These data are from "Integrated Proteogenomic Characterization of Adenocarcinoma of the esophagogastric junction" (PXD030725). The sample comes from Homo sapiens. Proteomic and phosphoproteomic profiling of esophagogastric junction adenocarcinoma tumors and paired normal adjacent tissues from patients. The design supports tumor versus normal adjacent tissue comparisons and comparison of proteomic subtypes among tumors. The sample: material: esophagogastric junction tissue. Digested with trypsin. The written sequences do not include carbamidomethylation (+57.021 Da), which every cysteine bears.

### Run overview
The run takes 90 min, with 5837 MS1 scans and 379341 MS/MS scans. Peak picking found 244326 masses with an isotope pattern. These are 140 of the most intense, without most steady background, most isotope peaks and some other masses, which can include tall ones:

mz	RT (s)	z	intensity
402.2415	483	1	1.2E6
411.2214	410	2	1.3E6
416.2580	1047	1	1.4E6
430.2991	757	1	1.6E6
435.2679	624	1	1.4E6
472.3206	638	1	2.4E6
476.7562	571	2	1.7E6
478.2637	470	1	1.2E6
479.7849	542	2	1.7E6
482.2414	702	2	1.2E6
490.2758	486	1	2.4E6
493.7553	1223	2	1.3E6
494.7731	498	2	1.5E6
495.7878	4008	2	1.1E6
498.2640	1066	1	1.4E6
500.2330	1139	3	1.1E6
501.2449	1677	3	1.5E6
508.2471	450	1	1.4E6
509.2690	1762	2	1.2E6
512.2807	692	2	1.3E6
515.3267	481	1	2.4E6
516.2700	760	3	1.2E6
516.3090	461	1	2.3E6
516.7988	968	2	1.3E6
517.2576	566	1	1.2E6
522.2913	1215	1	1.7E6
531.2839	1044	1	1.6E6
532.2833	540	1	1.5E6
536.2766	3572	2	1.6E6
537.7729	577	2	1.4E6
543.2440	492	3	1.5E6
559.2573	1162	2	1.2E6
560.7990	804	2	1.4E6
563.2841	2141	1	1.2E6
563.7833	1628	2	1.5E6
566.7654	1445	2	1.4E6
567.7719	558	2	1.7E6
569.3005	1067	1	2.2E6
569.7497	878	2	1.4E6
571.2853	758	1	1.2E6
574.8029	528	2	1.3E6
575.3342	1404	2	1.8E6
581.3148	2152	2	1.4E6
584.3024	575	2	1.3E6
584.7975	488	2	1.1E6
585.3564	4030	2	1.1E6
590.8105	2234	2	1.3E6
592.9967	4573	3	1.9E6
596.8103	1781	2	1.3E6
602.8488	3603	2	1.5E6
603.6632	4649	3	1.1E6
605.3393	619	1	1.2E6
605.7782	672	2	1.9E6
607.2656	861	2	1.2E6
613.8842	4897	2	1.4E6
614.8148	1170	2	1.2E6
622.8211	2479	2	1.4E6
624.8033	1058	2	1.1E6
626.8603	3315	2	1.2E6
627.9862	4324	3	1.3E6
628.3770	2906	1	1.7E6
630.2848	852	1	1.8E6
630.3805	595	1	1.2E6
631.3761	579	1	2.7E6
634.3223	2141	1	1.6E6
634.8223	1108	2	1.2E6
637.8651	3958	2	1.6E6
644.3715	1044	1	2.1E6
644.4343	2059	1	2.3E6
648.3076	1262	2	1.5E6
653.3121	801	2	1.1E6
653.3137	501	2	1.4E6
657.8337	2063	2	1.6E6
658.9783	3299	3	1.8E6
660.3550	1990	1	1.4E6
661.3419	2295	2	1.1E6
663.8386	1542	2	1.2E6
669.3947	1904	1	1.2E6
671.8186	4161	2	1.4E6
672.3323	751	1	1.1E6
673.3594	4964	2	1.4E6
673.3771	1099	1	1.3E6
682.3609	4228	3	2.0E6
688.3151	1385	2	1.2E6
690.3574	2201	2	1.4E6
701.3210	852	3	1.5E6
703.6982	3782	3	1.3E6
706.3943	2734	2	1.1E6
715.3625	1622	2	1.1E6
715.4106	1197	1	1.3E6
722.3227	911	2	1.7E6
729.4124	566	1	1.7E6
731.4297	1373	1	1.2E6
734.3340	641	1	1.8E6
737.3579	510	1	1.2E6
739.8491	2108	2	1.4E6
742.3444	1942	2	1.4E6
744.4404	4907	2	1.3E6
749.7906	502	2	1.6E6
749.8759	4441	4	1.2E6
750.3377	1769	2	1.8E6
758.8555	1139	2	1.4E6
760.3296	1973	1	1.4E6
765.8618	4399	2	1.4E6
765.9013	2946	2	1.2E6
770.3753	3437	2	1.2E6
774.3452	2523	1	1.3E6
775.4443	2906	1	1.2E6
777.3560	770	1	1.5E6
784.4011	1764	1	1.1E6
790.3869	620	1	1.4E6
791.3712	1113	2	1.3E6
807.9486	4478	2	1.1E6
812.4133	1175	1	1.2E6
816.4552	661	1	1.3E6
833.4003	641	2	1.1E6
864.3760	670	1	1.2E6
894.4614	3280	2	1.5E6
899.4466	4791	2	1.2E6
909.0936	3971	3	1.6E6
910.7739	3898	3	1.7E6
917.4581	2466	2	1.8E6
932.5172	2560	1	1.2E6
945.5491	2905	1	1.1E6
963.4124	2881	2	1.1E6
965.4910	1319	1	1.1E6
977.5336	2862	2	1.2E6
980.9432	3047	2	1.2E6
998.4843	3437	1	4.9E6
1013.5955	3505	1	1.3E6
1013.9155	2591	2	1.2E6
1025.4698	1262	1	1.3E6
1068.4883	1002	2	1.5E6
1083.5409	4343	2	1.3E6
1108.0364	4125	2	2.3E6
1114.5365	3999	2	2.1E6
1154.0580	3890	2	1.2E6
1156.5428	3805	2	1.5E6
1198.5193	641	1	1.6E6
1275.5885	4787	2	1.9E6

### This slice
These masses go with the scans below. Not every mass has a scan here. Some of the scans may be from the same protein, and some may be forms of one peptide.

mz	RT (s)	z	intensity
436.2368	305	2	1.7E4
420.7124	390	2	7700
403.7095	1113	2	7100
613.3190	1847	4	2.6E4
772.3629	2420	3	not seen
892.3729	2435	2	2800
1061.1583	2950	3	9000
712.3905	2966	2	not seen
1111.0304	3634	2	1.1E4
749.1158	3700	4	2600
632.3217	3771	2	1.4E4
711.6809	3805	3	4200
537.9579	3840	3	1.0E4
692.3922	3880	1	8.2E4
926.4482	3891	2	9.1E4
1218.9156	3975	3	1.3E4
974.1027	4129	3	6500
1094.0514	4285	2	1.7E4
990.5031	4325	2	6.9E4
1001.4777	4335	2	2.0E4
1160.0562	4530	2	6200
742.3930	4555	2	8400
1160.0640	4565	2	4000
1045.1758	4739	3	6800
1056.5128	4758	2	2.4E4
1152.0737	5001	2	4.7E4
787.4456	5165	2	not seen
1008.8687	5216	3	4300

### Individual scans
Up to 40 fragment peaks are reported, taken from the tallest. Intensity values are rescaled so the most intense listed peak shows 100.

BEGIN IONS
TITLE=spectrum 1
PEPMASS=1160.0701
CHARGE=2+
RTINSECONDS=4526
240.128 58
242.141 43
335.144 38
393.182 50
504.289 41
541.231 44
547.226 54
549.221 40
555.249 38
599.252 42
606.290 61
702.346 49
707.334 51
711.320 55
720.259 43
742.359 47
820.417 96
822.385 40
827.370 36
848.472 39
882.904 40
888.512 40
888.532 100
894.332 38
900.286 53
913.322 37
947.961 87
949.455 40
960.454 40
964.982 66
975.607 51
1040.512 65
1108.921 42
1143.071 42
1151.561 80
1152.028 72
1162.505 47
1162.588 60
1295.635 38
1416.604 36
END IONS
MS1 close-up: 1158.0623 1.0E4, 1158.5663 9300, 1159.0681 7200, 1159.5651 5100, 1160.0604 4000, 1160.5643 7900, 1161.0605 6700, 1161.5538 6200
Peak assignments: 606.290 (y5), 964.982 (y18^2), 504.289 (b4), 820.417 (b8), 1040.512 (b10 +GY), 702.346 (b7-NH3), 1151.561 (parent-NH3^2)
Best hit: IYNLGTGTGYSVLQM(ox)VQAMEK (85%)
Source protein: UDP-glucose 4-epimerase (GALE, Q14376)

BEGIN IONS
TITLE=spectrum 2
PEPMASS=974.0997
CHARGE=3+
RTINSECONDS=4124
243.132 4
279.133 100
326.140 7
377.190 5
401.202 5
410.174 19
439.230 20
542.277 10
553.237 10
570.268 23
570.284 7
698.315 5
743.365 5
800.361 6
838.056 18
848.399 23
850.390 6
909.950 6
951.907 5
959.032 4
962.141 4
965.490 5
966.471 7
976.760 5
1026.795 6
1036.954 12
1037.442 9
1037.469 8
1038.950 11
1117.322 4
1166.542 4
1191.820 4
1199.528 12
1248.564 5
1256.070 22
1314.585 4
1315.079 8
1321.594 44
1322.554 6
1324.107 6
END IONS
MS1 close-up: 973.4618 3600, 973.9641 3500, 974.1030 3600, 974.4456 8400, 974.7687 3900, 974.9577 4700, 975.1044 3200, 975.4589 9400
Peak assignments: 279.133 (y2 +PY), 410.174 (y3 +M), 848.399 (y7), 1248.564 (y24^2), 951.907 (b18^2), 1036.954 (b20^2 +GI), 1199.528 (b23^2 +PNN), 1256.070 (b24^2 +L), 1321.594 (b25^2 +M), 439.230 (int(IPNN)), 570.268 (int(PNNLM))
Best hit: YFNPTGAHASGCIGEDPQGIPNNLMPY (60%)
Source protein: UDP-glucose 4-epimerase (GALE, Q14376), if the peptide is right

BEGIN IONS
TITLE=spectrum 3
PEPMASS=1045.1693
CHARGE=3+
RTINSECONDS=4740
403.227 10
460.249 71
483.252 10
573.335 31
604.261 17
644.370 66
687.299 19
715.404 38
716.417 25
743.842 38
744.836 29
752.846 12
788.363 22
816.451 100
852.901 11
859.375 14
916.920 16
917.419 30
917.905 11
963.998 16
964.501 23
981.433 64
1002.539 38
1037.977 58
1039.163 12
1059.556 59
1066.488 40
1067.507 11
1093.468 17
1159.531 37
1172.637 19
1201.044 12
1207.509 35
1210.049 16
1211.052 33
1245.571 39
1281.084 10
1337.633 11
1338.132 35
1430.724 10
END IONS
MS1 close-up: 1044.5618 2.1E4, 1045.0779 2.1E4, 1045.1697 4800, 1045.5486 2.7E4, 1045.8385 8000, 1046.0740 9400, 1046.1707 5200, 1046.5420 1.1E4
Peak assignments: 403.227 (y3 +LDR), 460.249 (y4 +G), 573.335 (y5 +L), 644.370 (y6 +A), 715.404 (y7 +A), 816.451 (y8 +T), 1002.539 (y9 +W), 1059.556 (y10 +G), 1172.637 (y11 +L), 1430.724 (y13 +EE), 963.998 (y18^2), 859.375 (b8), 1093.468 (b10 +YA), 1207.509 (b11 +N), 604.261 (b11^2), 752.846 (b14^2 +PSL), 788.363 (b15^2 +A), 916.920 (b17^2 +QE), 981.433 (b18^2 +E), 1037.977 (b19^2 +L), 1066.488 (b20^2 +G), 1159.531 (b21^2 +W), 1210.049 (b22^2 +T), 1245.571 (b23^2 +A), 1281.084 (b24^2 +A), 1337.633 (b25^2 +L), 687.299 (b13-H2O^2), 743.842 (b14-H2O^2), 1201.044 (b22-H2O^2), 1039.163 (parent-H2O^3), 917.419 (b17^2 13C), 964.501 (y18^2 13C)
Best hit: REGDVAACYANPSLAQEELGWTAALGLDR (99%)
Source protein: UDP-glucose 4-epimerase (GALE, Q14376)

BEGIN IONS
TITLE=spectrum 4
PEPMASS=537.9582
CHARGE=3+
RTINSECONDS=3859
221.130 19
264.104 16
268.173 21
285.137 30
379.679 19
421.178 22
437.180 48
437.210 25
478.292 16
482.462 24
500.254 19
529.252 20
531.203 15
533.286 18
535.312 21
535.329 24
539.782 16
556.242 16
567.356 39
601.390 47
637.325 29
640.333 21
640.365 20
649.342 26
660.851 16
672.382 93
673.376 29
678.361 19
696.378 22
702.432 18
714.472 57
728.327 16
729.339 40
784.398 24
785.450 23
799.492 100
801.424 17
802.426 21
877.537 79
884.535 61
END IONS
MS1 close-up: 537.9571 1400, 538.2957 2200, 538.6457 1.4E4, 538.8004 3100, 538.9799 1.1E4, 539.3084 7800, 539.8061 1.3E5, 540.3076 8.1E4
Peak assignments: 535.329 (y5), 672.382 (y6 +H), 884.535 (y8 +VI), 478.292 (y9^2 +A), 660.851 (y12^2 +SFM)
Best hit: KYSFMAVIHFAGLK (90%)
Source protein: UDP-glucose 4-epimerase (GALE, Q14376)

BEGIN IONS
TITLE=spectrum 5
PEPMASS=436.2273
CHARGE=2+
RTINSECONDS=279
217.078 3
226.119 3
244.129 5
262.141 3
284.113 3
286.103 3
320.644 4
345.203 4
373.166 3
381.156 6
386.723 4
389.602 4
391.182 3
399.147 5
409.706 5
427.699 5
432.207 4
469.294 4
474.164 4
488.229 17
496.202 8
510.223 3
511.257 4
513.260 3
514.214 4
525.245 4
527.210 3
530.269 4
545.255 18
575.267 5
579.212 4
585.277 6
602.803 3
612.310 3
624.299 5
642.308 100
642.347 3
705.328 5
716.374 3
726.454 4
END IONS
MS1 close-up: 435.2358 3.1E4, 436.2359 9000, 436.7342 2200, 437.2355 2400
Peak assignments: 262.141 (y2 +DK), 391.182 (y3 +E), 488.229 (y4 +P), 545.255 (y5 +G), 642.308 (y6 +P), 244.129 (y2-H2O), 373.166 (y3-H2O), 624.299 (y6-H2O), 399.147 (int(GPED)), 496.202 (int(PGPED))
Best hit: TKPGPEDK (99%)
Source protein: Folate receptor beta (FOLR2, P14207)

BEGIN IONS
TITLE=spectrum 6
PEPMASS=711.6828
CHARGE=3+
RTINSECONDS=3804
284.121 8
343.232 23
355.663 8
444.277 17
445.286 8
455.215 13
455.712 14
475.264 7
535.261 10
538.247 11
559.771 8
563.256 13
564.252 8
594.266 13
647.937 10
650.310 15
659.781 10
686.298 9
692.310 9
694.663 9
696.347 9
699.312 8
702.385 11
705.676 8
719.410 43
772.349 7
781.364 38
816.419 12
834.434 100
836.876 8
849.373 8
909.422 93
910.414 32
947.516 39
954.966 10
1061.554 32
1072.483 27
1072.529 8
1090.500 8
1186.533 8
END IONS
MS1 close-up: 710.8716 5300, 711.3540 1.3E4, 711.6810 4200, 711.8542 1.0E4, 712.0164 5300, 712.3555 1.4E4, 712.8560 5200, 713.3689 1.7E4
Peak assignments: 343.232 (y3 +PVK), 444.277 (y4 +T), 719.410 (y6 +QF), 834.434 (y7 +D), 947.516 (y8 +L), 1061.554 (y9 +N), 284.121 (b3 +(+26)-EGA), 563.256 (b6 +AHA), 355.663 (b7^2 +F), 781.364 (b8 +A), 909.422 (b9 +Q), 455.215 (b9^2), 1072.483 (b10 +Y), 1186.533 (b11 +N), 650.310 (b12^2 +L), 702.385 (y6-NH3), 816.419 (y7-H2O), 692.310 (b7-H2O), 699.312 (b13-NH3^2), 836.876 (b15-NH3^2), 535.261 (a6), 705.676 (parent-H2O^3), 455.712 (b9^2 13C)
Best hit: (+26)-EGAAHAFAQYNLDQFTPVK (55%)
Source protein: F-actin-capping protein subunit alpha-2 (CAPZA2, P47755), if the peptide is right

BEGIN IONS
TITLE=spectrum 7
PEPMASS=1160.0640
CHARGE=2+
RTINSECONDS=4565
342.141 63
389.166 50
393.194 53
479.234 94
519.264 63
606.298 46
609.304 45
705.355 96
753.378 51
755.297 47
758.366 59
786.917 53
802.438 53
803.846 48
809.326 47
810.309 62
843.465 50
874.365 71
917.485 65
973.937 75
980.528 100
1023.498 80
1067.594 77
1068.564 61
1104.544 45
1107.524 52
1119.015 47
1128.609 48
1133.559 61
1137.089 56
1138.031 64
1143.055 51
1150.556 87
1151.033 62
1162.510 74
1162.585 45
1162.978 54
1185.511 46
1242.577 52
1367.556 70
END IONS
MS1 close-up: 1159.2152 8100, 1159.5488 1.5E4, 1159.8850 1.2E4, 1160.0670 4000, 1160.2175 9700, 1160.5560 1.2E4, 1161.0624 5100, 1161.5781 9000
Peak assignments: 606.298 (y5), 705.355 (y6 +V), 1128.609 (y10-CH4SO), 1023.498 (b10-NH3)
Best hit: IYNLGTGTGYSVLQM(ox)VQAMEK (60%)
Source protein: UDP-glucose 4-epimerase (GALE, Q14376), if the peptide is right

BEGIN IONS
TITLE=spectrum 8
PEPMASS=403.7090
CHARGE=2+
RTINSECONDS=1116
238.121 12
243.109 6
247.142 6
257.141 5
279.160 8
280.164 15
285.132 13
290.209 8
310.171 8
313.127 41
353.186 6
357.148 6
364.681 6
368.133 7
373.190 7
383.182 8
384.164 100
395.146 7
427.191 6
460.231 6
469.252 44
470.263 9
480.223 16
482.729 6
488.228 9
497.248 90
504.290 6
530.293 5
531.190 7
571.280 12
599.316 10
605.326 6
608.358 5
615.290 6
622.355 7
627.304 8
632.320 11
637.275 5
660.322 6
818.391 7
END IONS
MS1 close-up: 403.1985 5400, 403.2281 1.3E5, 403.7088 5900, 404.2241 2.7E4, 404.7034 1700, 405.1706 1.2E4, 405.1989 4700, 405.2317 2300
Peak assignments: 310.171 (y2 +YK), 497.248 (b5), 660.322 (b6 +Y), 480.223 (b5-NH3), 469.252 (a5)
Best hit: RPEGGYK (60%)
Source protein: Cadherin-related family member 5 (CDHR5, Q9HBB8), if the peptide is right

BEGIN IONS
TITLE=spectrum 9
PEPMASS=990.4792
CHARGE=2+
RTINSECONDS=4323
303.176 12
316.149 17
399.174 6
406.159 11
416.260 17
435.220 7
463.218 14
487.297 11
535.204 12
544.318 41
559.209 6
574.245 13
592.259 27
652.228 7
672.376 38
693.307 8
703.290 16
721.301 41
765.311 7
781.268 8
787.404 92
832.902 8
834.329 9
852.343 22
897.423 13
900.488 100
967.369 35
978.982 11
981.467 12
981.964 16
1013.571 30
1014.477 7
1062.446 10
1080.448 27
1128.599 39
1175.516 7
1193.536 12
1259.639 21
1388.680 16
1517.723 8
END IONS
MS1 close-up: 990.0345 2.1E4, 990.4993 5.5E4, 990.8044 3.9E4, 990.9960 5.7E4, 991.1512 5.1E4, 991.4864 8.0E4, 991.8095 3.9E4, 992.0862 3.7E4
Peak assignments: 303.176 (y2 +QR), 416.260 (y3 +L), 487.297 (y4 +A), 544.318 (y5 +G), 672.376 (y6 +Q), 787.404 (y7 +D), 900.488 (y8 +L), 1013.571 (y9 +I), 1128.599 (y10 +D), 1259.639 (y11 +M), 1388.680 (y12 +E), 1517.723 (y13 +E), 832.902 (y14^2 +F), 897.423 (y15^2 +E), 316.149 (b3 +SVE), 463.218 (b4 +F), 592.259 (b5 +E), 721.301 (b6 +E), 852.343 (b7 +M), 967.369 (b8 +D), 1080.448 (b9 +I), 1193.536 (b10 +L), 574.245 (b5-H2O), 703.290 (b6-H2O), 834.329 (b7-H2O), 1062.446 (b9-H2O), 1175.516 (b10-H2O), 435.220 (a4), 693.307 (a6), 981.467 (parent-H2O^2), 981.964 (parent-NH3^2), 406.159 (int(EFE)), 535.204 (int(EFEE))
Best hit: SVEFEEMDILDQGALQR (99%)
Source protein: UDP-glucose 4-epimerase (GALE, Q14376)

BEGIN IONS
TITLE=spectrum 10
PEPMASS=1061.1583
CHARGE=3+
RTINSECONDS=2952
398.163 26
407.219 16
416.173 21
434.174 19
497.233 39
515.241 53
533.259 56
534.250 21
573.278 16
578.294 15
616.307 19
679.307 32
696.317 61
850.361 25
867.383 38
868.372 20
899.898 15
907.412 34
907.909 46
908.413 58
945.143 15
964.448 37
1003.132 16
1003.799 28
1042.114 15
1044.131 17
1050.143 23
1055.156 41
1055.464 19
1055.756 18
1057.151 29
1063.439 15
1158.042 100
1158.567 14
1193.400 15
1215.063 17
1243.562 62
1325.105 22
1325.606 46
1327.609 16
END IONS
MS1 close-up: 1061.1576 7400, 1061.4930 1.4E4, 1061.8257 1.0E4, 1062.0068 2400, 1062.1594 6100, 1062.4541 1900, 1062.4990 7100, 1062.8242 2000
Peak assignments: 578.294 (y5), 907.412 (y17^2), 1158.042 (y21^2), 1215.063 (y22^2 +N), 1325.105 (y24^2 +YG), 1003.132 (y28^3), 533.259 (b6), 696.317 (b7 +Y), 867.383 (b9 +GN), 416.173 (b5-H2O), 515.241 (b6-H2O), 850.361 (b9-NH3), 1055.156 (parent-H2O^3), 907.909 (y17^2 13C), 908.413 (y17^2 13C2), 1325.606 (y24^2 13C)
Best hit: SSSATVYGNPQYLPLDEAHPTGGCTNPYGK (60%)
Source protein: UDP-glucose 4-epimerase (GALE, Q14376), if the peptide is right

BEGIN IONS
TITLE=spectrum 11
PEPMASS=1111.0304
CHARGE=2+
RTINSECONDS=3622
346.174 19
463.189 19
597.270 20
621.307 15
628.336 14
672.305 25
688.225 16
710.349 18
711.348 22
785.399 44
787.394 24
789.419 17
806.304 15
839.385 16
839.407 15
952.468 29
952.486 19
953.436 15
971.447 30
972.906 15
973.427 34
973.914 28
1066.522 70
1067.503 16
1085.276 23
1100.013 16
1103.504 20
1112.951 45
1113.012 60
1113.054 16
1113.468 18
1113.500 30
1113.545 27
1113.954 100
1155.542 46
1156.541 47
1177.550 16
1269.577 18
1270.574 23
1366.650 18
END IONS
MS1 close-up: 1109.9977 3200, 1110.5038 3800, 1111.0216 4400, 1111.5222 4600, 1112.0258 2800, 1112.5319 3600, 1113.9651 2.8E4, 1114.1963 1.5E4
Peak assignments: 672.305 (y5), 785.399 (y6 +I), 971.447 (y8 +N(deam)A), 1155.542 (y10 +PS), 1269.577 (y11 +N), 597.270 (b5), 710.349 (b6 +I), 839.385 (b7 +E), 952.486 (b8 +L), 1066.522 (b9 +N), 839.407 (y7-NH3), 1156.541 (y10 13C), 1270.574 (y11 13C)
Best hit: FYSQAIELNPSN(deam)AIYYGNR (80%)
Source protein: Serine/threonine-protein phosphatase 5 (PPP5C, P53041), if the peptide is right

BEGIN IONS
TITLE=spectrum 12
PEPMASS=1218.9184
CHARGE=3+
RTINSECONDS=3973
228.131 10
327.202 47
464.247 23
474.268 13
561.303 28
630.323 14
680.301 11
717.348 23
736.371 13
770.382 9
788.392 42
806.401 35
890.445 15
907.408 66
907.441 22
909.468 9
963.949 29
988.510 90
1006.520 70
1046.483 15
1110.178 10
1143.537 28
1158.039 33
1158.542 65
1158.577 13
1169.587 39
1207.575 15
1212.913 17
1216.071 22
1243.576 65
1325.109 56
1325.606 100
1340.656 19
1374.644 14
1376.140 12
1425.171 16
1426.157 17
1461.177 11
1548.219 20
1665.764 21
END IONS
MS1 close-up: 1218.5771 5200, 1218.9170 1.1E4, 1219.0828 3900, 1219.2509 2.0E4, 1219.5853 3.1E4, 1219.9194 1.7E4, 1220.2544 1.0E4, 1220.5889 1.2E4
Peak assignments: 464.247 (y4), 680.301 (y13^2), 907.408 (y17^2), 963.949 (y18^2 +L), 1158.039 (y21^2 +PQY), 1243.576 (y23^2 +GN), 1325.109 (y24^2 +Y), 1374.644 (y25^2 +V), 1425.171 (y26^2 +T), 1110.178 (y31^3), 228.131 (b2 +NL), 327.202 (b3 +V), 474.268 (b4 +F), 561.303 (b5 +S), 806.401 (b8 +SSA), 907.441 (b9 +T), 1006.520 (b10 +V), 1169.587 (b11 +Y), 1340.656 (b13 +GN), 630.323 (b6-H2O), 717.348 (b7-H2O), 788.392 (b8-H2O), 988.510 (b10-H2O), 1212.913 (parent-H2O^3), 1158.542 (y21^2 13C), 1325.606 (y24^2 13C)
Best hit: NLVFSSSATVYGNPQYLPLDEAHPTGGCTNPYGK (90%)
Source protein: UDP-glucose 4-epimerase (GALE, Q14376)

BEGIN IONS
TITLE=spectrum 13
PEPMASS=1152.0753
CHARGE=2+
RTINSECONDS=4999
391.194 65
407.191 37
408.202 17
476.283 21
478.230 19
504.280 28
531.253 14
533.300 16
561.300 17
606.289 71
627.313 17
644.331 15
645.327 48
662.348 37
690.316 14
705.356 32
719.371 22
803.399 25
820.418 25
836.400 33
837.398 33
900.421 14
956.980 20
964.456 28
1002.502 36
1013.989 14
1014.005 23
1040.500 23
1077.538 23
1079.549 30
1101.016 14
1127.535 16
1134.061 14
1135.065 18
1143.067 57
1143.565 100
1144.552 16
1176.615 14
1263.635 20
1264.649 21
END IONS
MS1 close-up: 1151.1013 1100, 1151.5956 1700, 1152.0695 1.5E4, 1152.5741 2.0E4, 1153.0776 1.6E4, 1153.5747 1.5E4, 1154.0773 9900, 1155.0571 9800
Relative to scan 1, this peptide measures about 15.99 Da lighter. Recurring here: that scan's b4, b8, b10 and y5. Shifted by that mass, divided by the ion's charge: that scan's y18^2 to 956.980.
Peak assignments: 407.191 (y3 +MEK), 478.230 (y4 +A), 606.289 (y5 +Q), 705.356 (y6 +V), 836.400 (y7 +M), 964.456 (y8 +Q), 1077.538 (y9 +L), 1176.615 (y10 +V), 1263.635 (y11 +S), 900.421 (y17^2), 956.980 (y18^2 +L), 1014.005 (y19^2 +N), 391.194 (b3 +IYN), 504.280 (b4 +L), 561.300 (b5 +G), 662.348 (b6 +T), 719.371 (b7 +G), 820.418 (b8 +T), 1040.500 (b10 +GY), 1127.535 (b11 +S), 644.331 (b6-H2O), 645.327 (b6-NH3), 803.399 (b8-NH3), 476.283 (a4), 1143.067 (parent-H2O^2), 1143.565 (parent-NH3^2), 837.398 (y7 13C), 1264.649 (y11 13C)
Best hit: IYNLGTGTGYSVLQMVQAMEK (99%)
Source protein: UDP-glucose 4-epimerase (GALE, Q14376)

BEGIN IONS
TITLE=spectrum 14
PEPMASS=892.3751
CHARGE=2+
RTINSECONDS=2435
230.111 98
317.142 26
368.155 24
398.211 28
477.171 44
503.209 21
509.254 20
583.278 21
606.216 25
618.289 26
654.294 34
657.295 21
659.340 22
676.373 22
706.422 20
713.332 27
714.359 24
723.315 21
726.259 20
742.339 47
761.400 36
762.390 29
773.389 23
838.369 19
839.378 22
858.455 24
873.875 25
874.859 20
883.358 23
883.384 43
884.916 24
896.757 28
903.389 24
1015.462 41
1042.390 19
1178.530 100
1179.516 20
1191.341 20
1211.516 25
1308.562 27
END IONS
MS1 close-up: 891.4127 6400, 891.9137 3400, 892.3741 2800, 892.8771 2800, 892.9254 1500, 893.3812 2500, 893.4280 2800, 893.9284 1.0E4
Peak assignments: 230.111 (y2 +PN), 317.142 (y3 +S), 477.171 (y4 +C), 606.216 (y5 +E), 1042.390 (y8 +CLY), 398.211 (b3 +HFI), 742.339 (b6 +QDT), 1015.462 (b8 +CL), 1178.530 (b9 +Y), 654.294 (b10^2 +E), 509.254 (b4-NH3), 883.358 (parent-H2O^2)
Best hit: HFIQDTCLYECSPN (99%)
Source protein: Folate receptor beta (FOLR2, P14207) (or a close relative)

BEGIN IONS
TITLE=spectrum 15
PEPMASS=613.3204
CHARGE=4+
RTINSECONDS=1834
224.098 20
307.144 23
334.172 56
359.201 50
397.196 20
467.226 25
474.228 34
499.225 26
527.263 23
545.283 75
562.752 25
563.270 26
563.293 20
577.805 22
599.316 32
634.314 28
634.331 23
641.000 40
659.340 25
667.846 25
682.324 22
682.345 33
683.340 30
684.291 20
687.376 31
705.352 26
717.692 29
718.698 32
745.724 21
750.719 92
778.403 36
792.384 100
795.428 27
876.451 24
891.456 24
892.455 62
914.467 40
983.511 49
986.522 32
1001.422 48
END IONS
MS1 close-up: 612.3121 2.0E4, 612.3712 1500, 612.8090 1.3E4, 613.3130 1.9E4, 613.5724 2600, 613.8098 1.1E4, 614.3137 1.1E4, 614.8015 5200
Peak assignments: 359.201 (y3 +SPR), 545.283 (y4 +W), 682.345 (y5 +H), 795.428 (y6 +L), 983.511 (y8 +ST), 599.316 (y10^2 +TI), 667.846 (y11^2 +H), 892.455 (y15^2), 641.000 (y16^3 +H), 717.692 (y18^3 +TE), 750.719 (y19^3 +V), 563.293 (y19^4), 334.172 (b6^2), 527.263 (y4-H2O), 778.403 (y6-NH3), 659.340 (y11-NH3^2), 876.451 (b16-NH3^2), 467.226 (int(VTEH))
Best hit: TVVTEHALHQHTISTLHWSPR (99%)
Source protein: Gem-associated protein 5 (GEMIN5, Q8TEQ6)

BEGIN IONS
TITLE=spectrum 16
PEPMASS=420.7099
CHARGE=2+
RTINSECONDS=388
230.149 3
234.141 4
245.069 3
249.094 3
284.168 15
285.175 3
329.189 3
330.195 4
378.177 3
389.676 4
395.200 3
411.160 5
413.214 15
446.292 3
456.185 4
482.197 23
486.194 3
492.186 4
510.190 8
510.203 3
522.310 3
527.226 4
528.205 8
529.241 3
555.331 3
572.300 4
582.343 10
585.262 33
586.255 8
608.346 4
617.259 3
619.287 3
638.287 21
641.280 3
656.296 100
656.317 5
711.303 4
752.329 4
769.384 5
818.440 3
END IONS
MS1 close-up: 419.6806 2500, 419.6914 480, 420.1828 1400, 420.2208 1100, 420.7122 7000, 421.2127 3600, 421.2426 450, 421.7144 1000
Peak assignments: 284.168 (y2 +HK), 413.214 (y3 +E), 585.262 (y5 +GD), 656.296 (y6 +A), 769.384 (y7 +I), 395.200 (y3-H2O), 638.287 (y6-H2O)
Best hit: AIAGDEHK (99%)
Source protein: Serine/threonine-protein phosphatase 5 (PPP5C, P53041)

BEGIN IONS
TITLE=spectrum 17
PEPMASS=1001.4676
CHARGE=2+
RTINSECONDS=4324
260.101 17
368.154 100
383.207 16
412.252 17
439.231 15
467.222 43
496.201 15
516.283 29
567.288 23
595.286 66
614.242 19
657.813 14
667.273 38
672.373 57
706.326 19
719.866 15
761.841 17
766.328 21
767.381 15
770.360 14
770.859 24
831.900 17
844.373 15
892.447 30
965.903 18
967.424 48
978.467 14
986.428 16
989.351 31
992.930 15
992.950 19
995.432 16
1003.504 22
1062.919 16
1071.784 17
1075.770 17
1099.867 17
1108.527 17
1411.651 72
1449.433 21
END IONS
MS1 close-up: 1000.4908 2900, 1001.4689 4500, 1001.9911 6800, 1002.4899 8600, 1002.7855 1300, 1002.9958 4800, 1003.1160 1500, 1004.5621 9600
Peak assignments: no assignments
Best hit: no confident match

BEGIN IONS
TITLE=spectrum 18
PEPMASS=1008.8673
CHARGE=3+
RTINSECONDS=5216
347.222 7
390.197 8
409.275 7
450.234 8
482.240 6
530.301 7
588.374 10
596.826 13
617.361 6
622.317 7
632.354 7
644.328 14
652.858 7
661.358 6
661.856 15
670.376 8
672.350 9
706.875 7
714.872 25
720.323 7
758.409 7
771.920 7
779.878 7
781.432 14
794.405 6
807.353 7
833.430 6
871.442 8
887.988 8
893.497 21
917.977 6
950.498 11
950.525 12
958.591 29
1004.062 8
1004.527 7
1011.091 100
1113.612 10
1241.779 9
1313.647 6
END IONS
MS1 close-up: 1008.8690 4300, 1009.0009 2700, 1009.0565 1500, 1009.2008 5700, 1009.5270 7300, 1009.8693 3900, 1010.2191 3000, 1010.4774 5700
Peak assignments: 644.328 (y5), 714.872 (y12^2), 950.525 (b9), 596.826 (b11^2 +LE), 632.354 (b12^2 +A), 887.988 (b17-H2O^2)
Best hit: IGSHTVLELLEAGYLPVVIDNFHNAFR (60%)
Source protein: UDP-glucose 4-epimerase (GALE, Q14376), if the peptide is right

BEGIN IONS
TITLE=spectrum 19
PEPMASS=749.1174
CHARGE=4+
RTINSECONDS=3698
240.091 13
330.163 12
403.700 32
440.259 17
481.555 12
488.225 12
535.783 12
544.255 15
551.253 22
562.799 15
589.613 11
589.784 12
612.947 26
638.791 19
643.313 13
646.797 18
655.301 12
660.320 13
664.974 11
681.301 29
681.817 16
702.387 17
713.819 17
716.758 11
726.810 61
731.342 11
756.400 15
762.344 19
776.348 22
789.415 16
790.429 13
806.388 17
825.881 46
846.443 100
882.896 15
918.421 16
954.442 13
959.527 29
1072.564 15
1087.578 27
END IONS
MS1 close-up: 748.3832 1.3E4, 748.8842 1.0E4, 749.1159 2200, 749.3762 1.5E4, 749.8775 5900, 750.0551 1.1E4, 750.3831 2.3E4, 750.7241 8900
Peak assignments: 440.259 (y4), 702.387 (y6 +YV), 789.415 (y7 +S), 846.443 (y8 +G), 959.527 (y9 +I), 1087.578 (y10 +Q), 330.163 (b6^2), 806.388 (b7 +F), 403.700 (b7^2), 646.797 (b11^2), 726.810 (b12^2 +C), 776.348 (b13^2 +V), 825.881 (b14^2 +V), 882.896 (b15^2 +N), 918.421 (b16^2 +A), 535.783 (y10-NH3^2)
Best hit: HIGDHVFIEEDCVVNAAQIGSYVHVGK (99%)
Source protein: Dynactin subunit 5 (DCTN5, Q9BTE1)

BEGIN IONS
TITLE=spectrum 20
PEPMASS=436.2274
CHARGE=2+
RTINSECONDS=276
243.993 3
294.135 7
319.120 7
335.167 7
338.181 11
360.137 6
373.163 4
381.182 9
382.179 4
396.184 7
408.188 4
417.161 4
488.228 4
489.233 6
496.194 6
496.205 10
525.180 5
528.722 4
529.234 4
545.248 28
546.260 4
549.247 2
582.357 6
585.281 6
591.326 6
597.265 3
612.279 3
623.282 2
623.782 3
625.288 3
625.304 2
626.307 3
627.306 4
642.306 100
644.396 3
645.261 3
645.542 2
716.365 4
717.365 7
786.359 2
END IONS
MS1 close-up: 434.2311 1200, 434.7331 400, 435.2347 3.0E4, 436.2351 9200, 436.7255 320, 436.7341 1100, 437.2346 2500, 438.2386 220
Same precursor as scan 5 and at about the same time. Recurring here: that scan's y4, y5 and y6.
Peak assignments: 488.228 (y4), 545.248 (y5 +G), 642.306 (y6 +P), 625.288 (y6-NH3), 496.205 (int(PGPED))
Best hit: TKPGPEDK (90%)
Source protein: Folate receptor beta (FOLR2, P14207)

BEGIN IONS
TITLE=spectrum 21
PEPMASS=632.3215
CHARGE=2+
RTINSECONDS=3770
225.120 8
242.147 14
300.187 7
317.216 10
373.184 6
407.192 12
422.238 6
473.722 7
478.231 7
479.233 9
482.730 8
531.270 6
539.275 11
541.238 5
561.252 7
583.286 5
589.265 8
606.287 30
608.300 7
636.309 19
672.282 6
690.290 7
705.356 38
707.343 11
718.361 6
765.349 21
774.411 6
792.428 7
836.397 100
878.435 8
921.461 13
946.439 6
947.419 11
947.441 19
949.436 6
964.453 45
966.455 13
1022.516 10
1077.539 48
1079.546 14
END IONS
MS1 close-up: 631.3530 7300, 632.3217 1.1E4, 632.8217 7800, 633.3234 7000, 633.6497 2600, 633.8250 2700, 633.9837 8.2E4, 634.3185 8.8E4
Relative to scan 13, this peptide measures about 1039.51 Da lighter. Shared peaks include that scan's y3, y4, y5, y6, y7, y8 and y9.
Peak assignments: 407.192 (y3 +MEK), 478.231 (y4 +A), 606.287 (y5 +Q), 705.356 (y6 +V), 836.397 (y7 +M), 964.453 (y8 +Q), 482.730 (y8^2), 1077.539 (y9 +L), 539.275 (y9^2), 300.187 (b3 +SVL), 589.265 (y5-NH3), 946.439 (y8-H2O), 947.419 (y8-NH3), 473.722 (y8-H2O^2), 242.147 (int(LQ))
Best hit: SVLQMVQAMEK (99%)
Source protein: UDP-glucose 4-epimerase (GALE, Q14376)

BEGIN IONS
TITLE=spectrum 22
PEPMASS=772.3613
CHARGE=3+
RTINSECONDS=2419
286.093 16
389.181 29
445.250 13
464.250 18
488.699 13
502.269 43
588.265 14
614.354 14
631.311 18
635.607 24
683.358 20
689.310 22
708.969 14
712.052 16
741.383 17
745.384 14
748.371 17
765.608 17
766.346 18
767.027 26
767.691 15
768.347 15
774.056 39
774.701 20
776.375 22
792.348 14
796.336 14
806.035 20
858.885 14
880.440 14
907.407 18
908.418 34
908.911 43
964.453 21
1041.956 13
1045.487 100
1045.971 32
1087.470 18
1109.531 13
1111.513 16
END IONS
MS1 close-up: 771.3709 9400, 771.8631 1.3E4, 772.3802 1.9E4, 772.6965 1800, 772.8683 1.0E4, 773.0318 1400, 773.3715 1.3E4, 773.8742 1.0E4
Peak assignments: 464.250 (y4), 858.885 (y16^2), 907.407 (y17^2 +P), 1045.487 (y19^2 +YL), 1109.531 (y20^2 +Q), 389.181 (b3 +PQY), 502.269 (b4 +L), 631.311 (b11^2), 766.346 (parent-H2O^3)
Best hit: PQYLPLDEAHPTGGCTNPYGK (90%)
Source protein: UDP-glucose 4-epimerase (GALE, Q14376)

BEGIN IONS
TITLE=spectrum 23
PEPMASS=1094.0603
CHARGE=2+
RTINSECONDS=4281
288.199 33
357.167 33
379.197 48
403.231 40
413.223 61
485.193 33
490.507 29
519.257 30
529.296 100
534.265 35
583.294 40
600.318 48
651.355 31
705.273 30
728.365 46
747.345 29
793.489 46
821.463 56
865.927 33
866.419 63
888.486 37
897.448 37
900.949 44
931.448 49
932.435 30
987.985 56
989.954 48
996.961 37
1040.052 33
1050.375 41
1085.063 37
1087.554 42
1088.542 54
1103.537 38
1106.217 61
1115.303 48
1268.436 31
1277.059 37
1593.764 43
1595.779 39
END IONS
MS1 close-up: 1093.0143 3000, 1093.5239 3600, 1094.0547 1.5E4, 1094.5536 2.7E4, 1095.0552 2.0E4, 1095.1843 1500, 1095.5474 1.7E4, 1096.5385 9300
Peak assignments: 288.199 (y2 +IR), 403.231 (y3 +D), 888.486 (y8), 1593.764 (y15), 865.927 (y16^2 +H), 931.448 (y17^2 +M), 987.985 (y18^2 +I), 651.355 (b6), 821.463 (b8 +GL), 728.365 (b14^2), 1085.063 (parent-H2O^2)
Best hit: VLIMHGGLFSEDGVTLDDIR (99%)
Source protein: Serine/threonine-protein phosphatase 5 (PPP5C, P53041)

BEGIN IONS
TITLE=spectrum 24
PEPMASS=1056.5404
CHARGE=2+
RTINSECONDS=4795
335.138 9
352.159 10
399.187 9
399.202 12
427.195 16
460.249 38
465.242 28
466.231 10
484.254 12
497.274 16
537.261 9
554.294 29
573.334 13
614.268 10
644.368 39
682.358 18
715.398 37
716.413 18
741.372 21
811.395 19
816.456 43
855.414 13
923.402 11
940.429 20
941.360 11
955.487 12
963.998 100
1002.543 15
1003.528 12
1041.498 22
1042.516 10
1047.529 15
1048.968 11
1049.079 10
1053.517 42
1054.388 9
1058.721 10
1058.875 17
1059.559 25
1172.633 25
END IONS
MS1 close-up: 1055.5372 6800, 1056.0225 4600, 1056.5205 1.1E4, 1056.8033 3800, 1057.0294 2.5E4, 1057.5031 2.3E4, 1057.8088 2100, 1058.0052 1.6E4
Compared with scan 3, this peptide measures about 1021.42 Da lighter. The peaks in common include that scan's y5, y6, y7, y8, y9, y10, y11 and y18^2.
Peak assignments: 460.249 (y4), 573.334 (y5 +L), 644.368 (y6 +A), 715.398 (y7 +A), 816.456 (y8 +T), 1002.543 (y9 +W), 1059.559 (y10 +G), 1172.633 (y11 +L), 963.998 (y18^2), 554.294 (b6), 682.358 (b7 +Q), 811.395 (b8 +E), 940.429 (b9 +E), 1053.517 (b10 +L), 1042.516 (y10-NH3), 955.487 (y18-NH3^2), 352.159 (b4-H2O), 465.242 (b5-H2O), 466.231 (b5-NH3), 537.261 (b6-NH3), 923.402 (b9-NH3), 1047.529 (parent-H2O^2), 497.274 (int(PSLAQ))
Best hit: ANPSLAQEELGWTAALGLDR (99%)
Source protein: UDP-glucose 4-epimerase (GALE, Q14376)

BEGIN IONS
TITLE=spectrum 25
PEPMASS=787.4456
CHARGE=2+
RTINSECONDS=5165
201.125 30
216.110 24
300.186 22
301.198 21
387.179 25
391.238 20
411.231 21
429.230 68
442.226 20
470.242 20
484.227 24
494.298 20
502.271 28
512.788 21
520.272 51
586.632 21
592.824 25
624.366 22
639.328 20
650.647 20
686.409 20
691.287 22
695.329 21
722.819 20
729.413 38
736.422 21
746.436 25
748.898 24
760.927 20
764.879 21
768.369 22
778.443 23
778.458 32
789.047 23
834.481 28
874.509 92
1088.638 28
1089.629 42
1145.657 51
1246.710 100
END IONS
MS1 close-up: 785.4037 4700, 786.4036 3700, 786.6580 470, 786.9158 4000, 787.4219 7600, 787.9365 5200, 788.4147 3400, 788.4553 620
Peak assignments: 391.238 (y3 +IMK), 520.272 (y4 +E), 746.436 (y6 +LL), 874.509 (y7 +Q), 494.298 (y8^2 +I), 1088.638 (y9 +T), 1145.657 (y10 +G), 1246.710 (y11 +T), 429.230 (b4), 502.271 (y4-H2O), 729.413 (y6-NH3), 411.231 (b4-H2O), 300.186 (a3), 778.443 (parent-H2O^2)
Best hit: VN(deam)LTGTIQLLEIMK (95%)
Source protein: UDP-glucose 4-epimerase (GALE, Q14376)

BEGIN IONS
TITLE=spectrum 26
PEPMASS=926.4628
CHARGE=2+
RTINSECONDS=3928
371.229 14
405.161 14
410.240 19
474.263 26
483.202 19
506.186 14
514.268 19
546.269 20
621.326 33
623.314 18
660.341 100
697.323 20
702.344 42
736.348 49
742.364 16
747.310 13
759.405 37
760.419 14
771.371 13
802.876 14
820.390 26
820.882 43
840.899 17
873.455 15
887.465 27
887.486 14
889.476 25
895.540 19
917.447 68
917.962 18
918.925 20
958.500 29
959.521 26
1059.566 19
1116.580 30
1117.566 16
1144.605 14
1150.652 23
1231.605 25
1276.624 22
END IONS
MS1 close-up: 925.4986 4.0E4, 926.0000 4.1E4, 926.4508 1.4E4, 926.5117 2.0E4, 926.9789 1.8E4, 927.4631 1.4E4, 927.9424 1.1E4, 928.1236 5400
Peak assignments: 474.263 (y4), 660.341 (y5 +W), 759.405 (y6 +V), 887.465 (y7 +Q), 958.500 (y8 +A), 1059.566 (y9 +T), 1116.580 (y10 +G), 1231.605 (y11 +D), 820.390 (y15^2), 371.229 (b4), 621.326 (b6 +SY), 736.348 (b7 +D), 917.447 (parent-H2O^2), 917.962 (parent-NH3^2)
Best hit: LVSASYDGTAQVWDALR (99%)
Source protein: Gem-associated protein 5 (GEMIN5, Q8TEQ6)

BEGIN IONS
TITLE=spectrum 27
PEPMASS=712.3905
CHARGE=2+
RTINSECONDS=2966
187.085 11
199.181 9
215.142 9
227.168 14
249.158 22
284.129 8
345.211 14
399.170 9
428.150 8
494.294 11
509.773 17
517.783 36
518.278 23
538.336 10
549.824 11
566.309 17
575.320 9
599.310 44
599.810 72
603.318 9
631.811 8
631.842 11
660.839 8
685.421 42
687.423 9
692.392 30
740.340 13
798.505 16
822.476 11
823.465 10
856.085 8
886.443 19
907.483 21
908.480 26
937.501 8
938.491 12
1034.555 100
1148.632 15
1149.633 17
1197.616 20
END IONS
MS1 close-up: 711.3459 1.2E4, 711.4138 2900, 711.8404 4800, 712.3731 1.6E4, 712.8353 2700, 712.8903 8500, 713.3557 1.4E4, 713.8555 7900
Peak assignments: 538.336 (y4), 685.421 (y5 +F), 822.476 (y6 +H), 937.501 (y7 +D), 1034.555 (y8 +P), 517.783 (y8^2), 1197.616 (y9 +Y), 599.310 (y9^2), 886.443 (b7), 199.181 (a2)
Best hit: LLYPDHFHLLR (99%)
Source protein: Serine/threonine-protein phosphatase 5 (PPP5C, P53041)

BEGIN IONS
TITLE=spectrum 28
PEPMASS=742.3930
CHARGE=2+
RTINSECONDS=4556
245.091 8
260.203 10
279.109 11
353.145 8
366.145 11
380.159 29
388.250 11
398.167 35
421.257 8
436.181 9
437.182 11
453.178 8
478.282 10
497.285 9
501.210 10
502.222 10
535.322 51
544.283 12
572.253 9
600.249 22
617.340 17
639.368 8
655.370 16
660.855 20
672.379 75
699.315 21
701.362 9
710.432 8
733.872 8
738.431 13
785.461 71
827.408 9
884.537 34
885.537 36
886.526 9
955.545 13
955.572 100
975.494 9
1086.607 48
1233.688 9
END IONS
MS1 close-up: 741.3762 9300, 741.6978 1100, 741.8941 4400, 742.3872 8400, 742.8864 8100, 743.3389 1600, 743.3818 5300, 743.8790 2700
Relative to scan 4, the neutral mass is about 128.08 Da lighter. Recurring here: that scan's y5, y6, y8, y9^2 and y12^2.
Peak assignments: 388.250 (y4), 535.322 (y5 +F), 672.379 (y6 +H), 785.461 (y7 +I), 884.537 (y8 +V), 955.572 (y9 +A), 478.282 (y9^2), 1086.607 (y10 +M), 1233.688 (y11 +F), 617.340 (y11^2), 660.855 (y12^2 +S), 398.167 (b3 +YSF), 600.249 (b5 +MA), 699.315 (b6 +V), 380.159 (b3-H2O), 572.253 (a5), 733.872 (parent-NH3^2), 366.145 (int(SFM)), 437.182 (int(SFMA)), 497.285 (int(VIHF)), 885.537 (y8 13C)
Best hit: YSFMAVIHFAGLK (99%)
Source protein: UDP-glucose 4-epimerase (GALE, Q14376)

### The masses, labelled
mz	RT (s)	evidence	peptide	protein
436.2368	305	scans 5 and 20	TKPGPEDK	FOLR2
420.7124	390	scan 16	AIAGDEHK	PPP5C
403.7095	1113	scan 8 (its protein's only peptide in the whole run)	RPEGGYK (uncertain)	CDHR5, if the peptide is right (rests on one peptide)
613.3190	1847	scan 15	TVVTEHALHQHTISTLHWSPR	GEMIN5
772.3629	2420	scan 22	PQYLPLDEAHPTGGCTNPYGK	GALE
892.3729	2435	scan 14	HFIQDTCLYECSPN	FOLR2 (or a close relative)
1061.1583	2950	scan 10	SSSATVYGNPQYLPLDEAHPTGGCTNPYGK (uncertain)	GALE, if the peptide is right
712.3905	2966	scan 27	LLYPDHFHLLR	PPP5C
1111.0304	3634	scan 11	FYSQAIELNPSN(deam)AIYYGNR (uncertain)	PPP5C, if the peptide is right
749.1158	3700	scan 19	HIGDHVFIEEDCVVNAAQIGSYVHVGK	DCTN5
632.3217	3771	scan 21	SVLQMVQAMEK	GALE
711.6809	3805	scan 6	(+26)-EGAAHAFAQYNLDQFTPVK (uncertain)	CAPZA2, if the peptide is right
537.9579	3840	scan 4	KYSFMAVIHFAGLK	GALE
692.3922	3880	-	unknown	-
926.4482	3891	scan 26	LVSASYDGTAQVWDALR	GEMIN5
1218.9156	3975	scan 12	NLVFSSSATVYGNPQYLPLDEAHPTGGCTNPYGK	GALE
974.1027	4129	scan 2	YFNPTGAHASGCIGEDPQGIPNNLMPY (uncertain)	GALE, if the peptide is right
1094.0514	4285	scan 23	VLIMHGGLFSEDGVTLDDIR	PPP5C
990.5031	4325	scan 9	SVEFEEMDILDQGALQR	GALE
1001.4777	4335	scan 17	unknown	-
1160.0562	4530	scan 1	IYNLGTGTGYSVLQM(ox)VQAMEK	GALE
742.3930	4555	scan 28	YSFMAVIHFAGLK	GALE
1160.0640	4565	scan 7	IYNLGTGTGYSVLQM(ox)VQAMEK (uncertain)	GALE, if the peptide is right
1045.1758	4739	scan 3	REGDVAACYANPSLAQEELGWTAALGLDR	GALE
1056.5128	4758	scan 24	ANPSLAQEELGWTAALGLDR	GALE
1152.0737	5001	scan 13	IYNLGTGTGYSVLQMVQAMEK	GALE
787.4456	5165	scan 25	VN(deam)LTGTIQLLEIMK	GALE
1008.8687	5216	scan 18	IGSHTVLELLEAGYLPVVIDNFHNAFR (uncertain)	GALE, if the peptide is right

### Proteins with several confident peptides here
- Scans 1, 3, 4, 9, 12, 13, 21, 22, 24, 25 and 28: 10 peptides of UDP-glucose 4-epimerase (GALE, Q14376). These scans cover residues 59-75, 79-92, 107-120, 126-159, 266-286 and 300-328 of its 348 residues. Scans 2, 7, 10 and 18 may belong here too.
- Scans 5, 14 and 20: 2 peptides of Folate receptor beta (FOLR2, P14207). These scans cover residues 39-46 and 93-106 of its 255 residues. 1 of the peptides could also come from a close relative.
- Scans 15 and 26: 2 peptides of Gem-associated protein 5 (GEMIN5, Q8TEQ6). These scans cover residues 100-120 and 655-671 of its 1508 residues.
- Scans 16, 23 and 27: 3 peptides of Serine/threonine-protein phosphatase 5 (PPP5C, P53041). These scans cover residues 151-158, 291-301 and 348-367 of its 499 residues. Scan 11 may belong here too.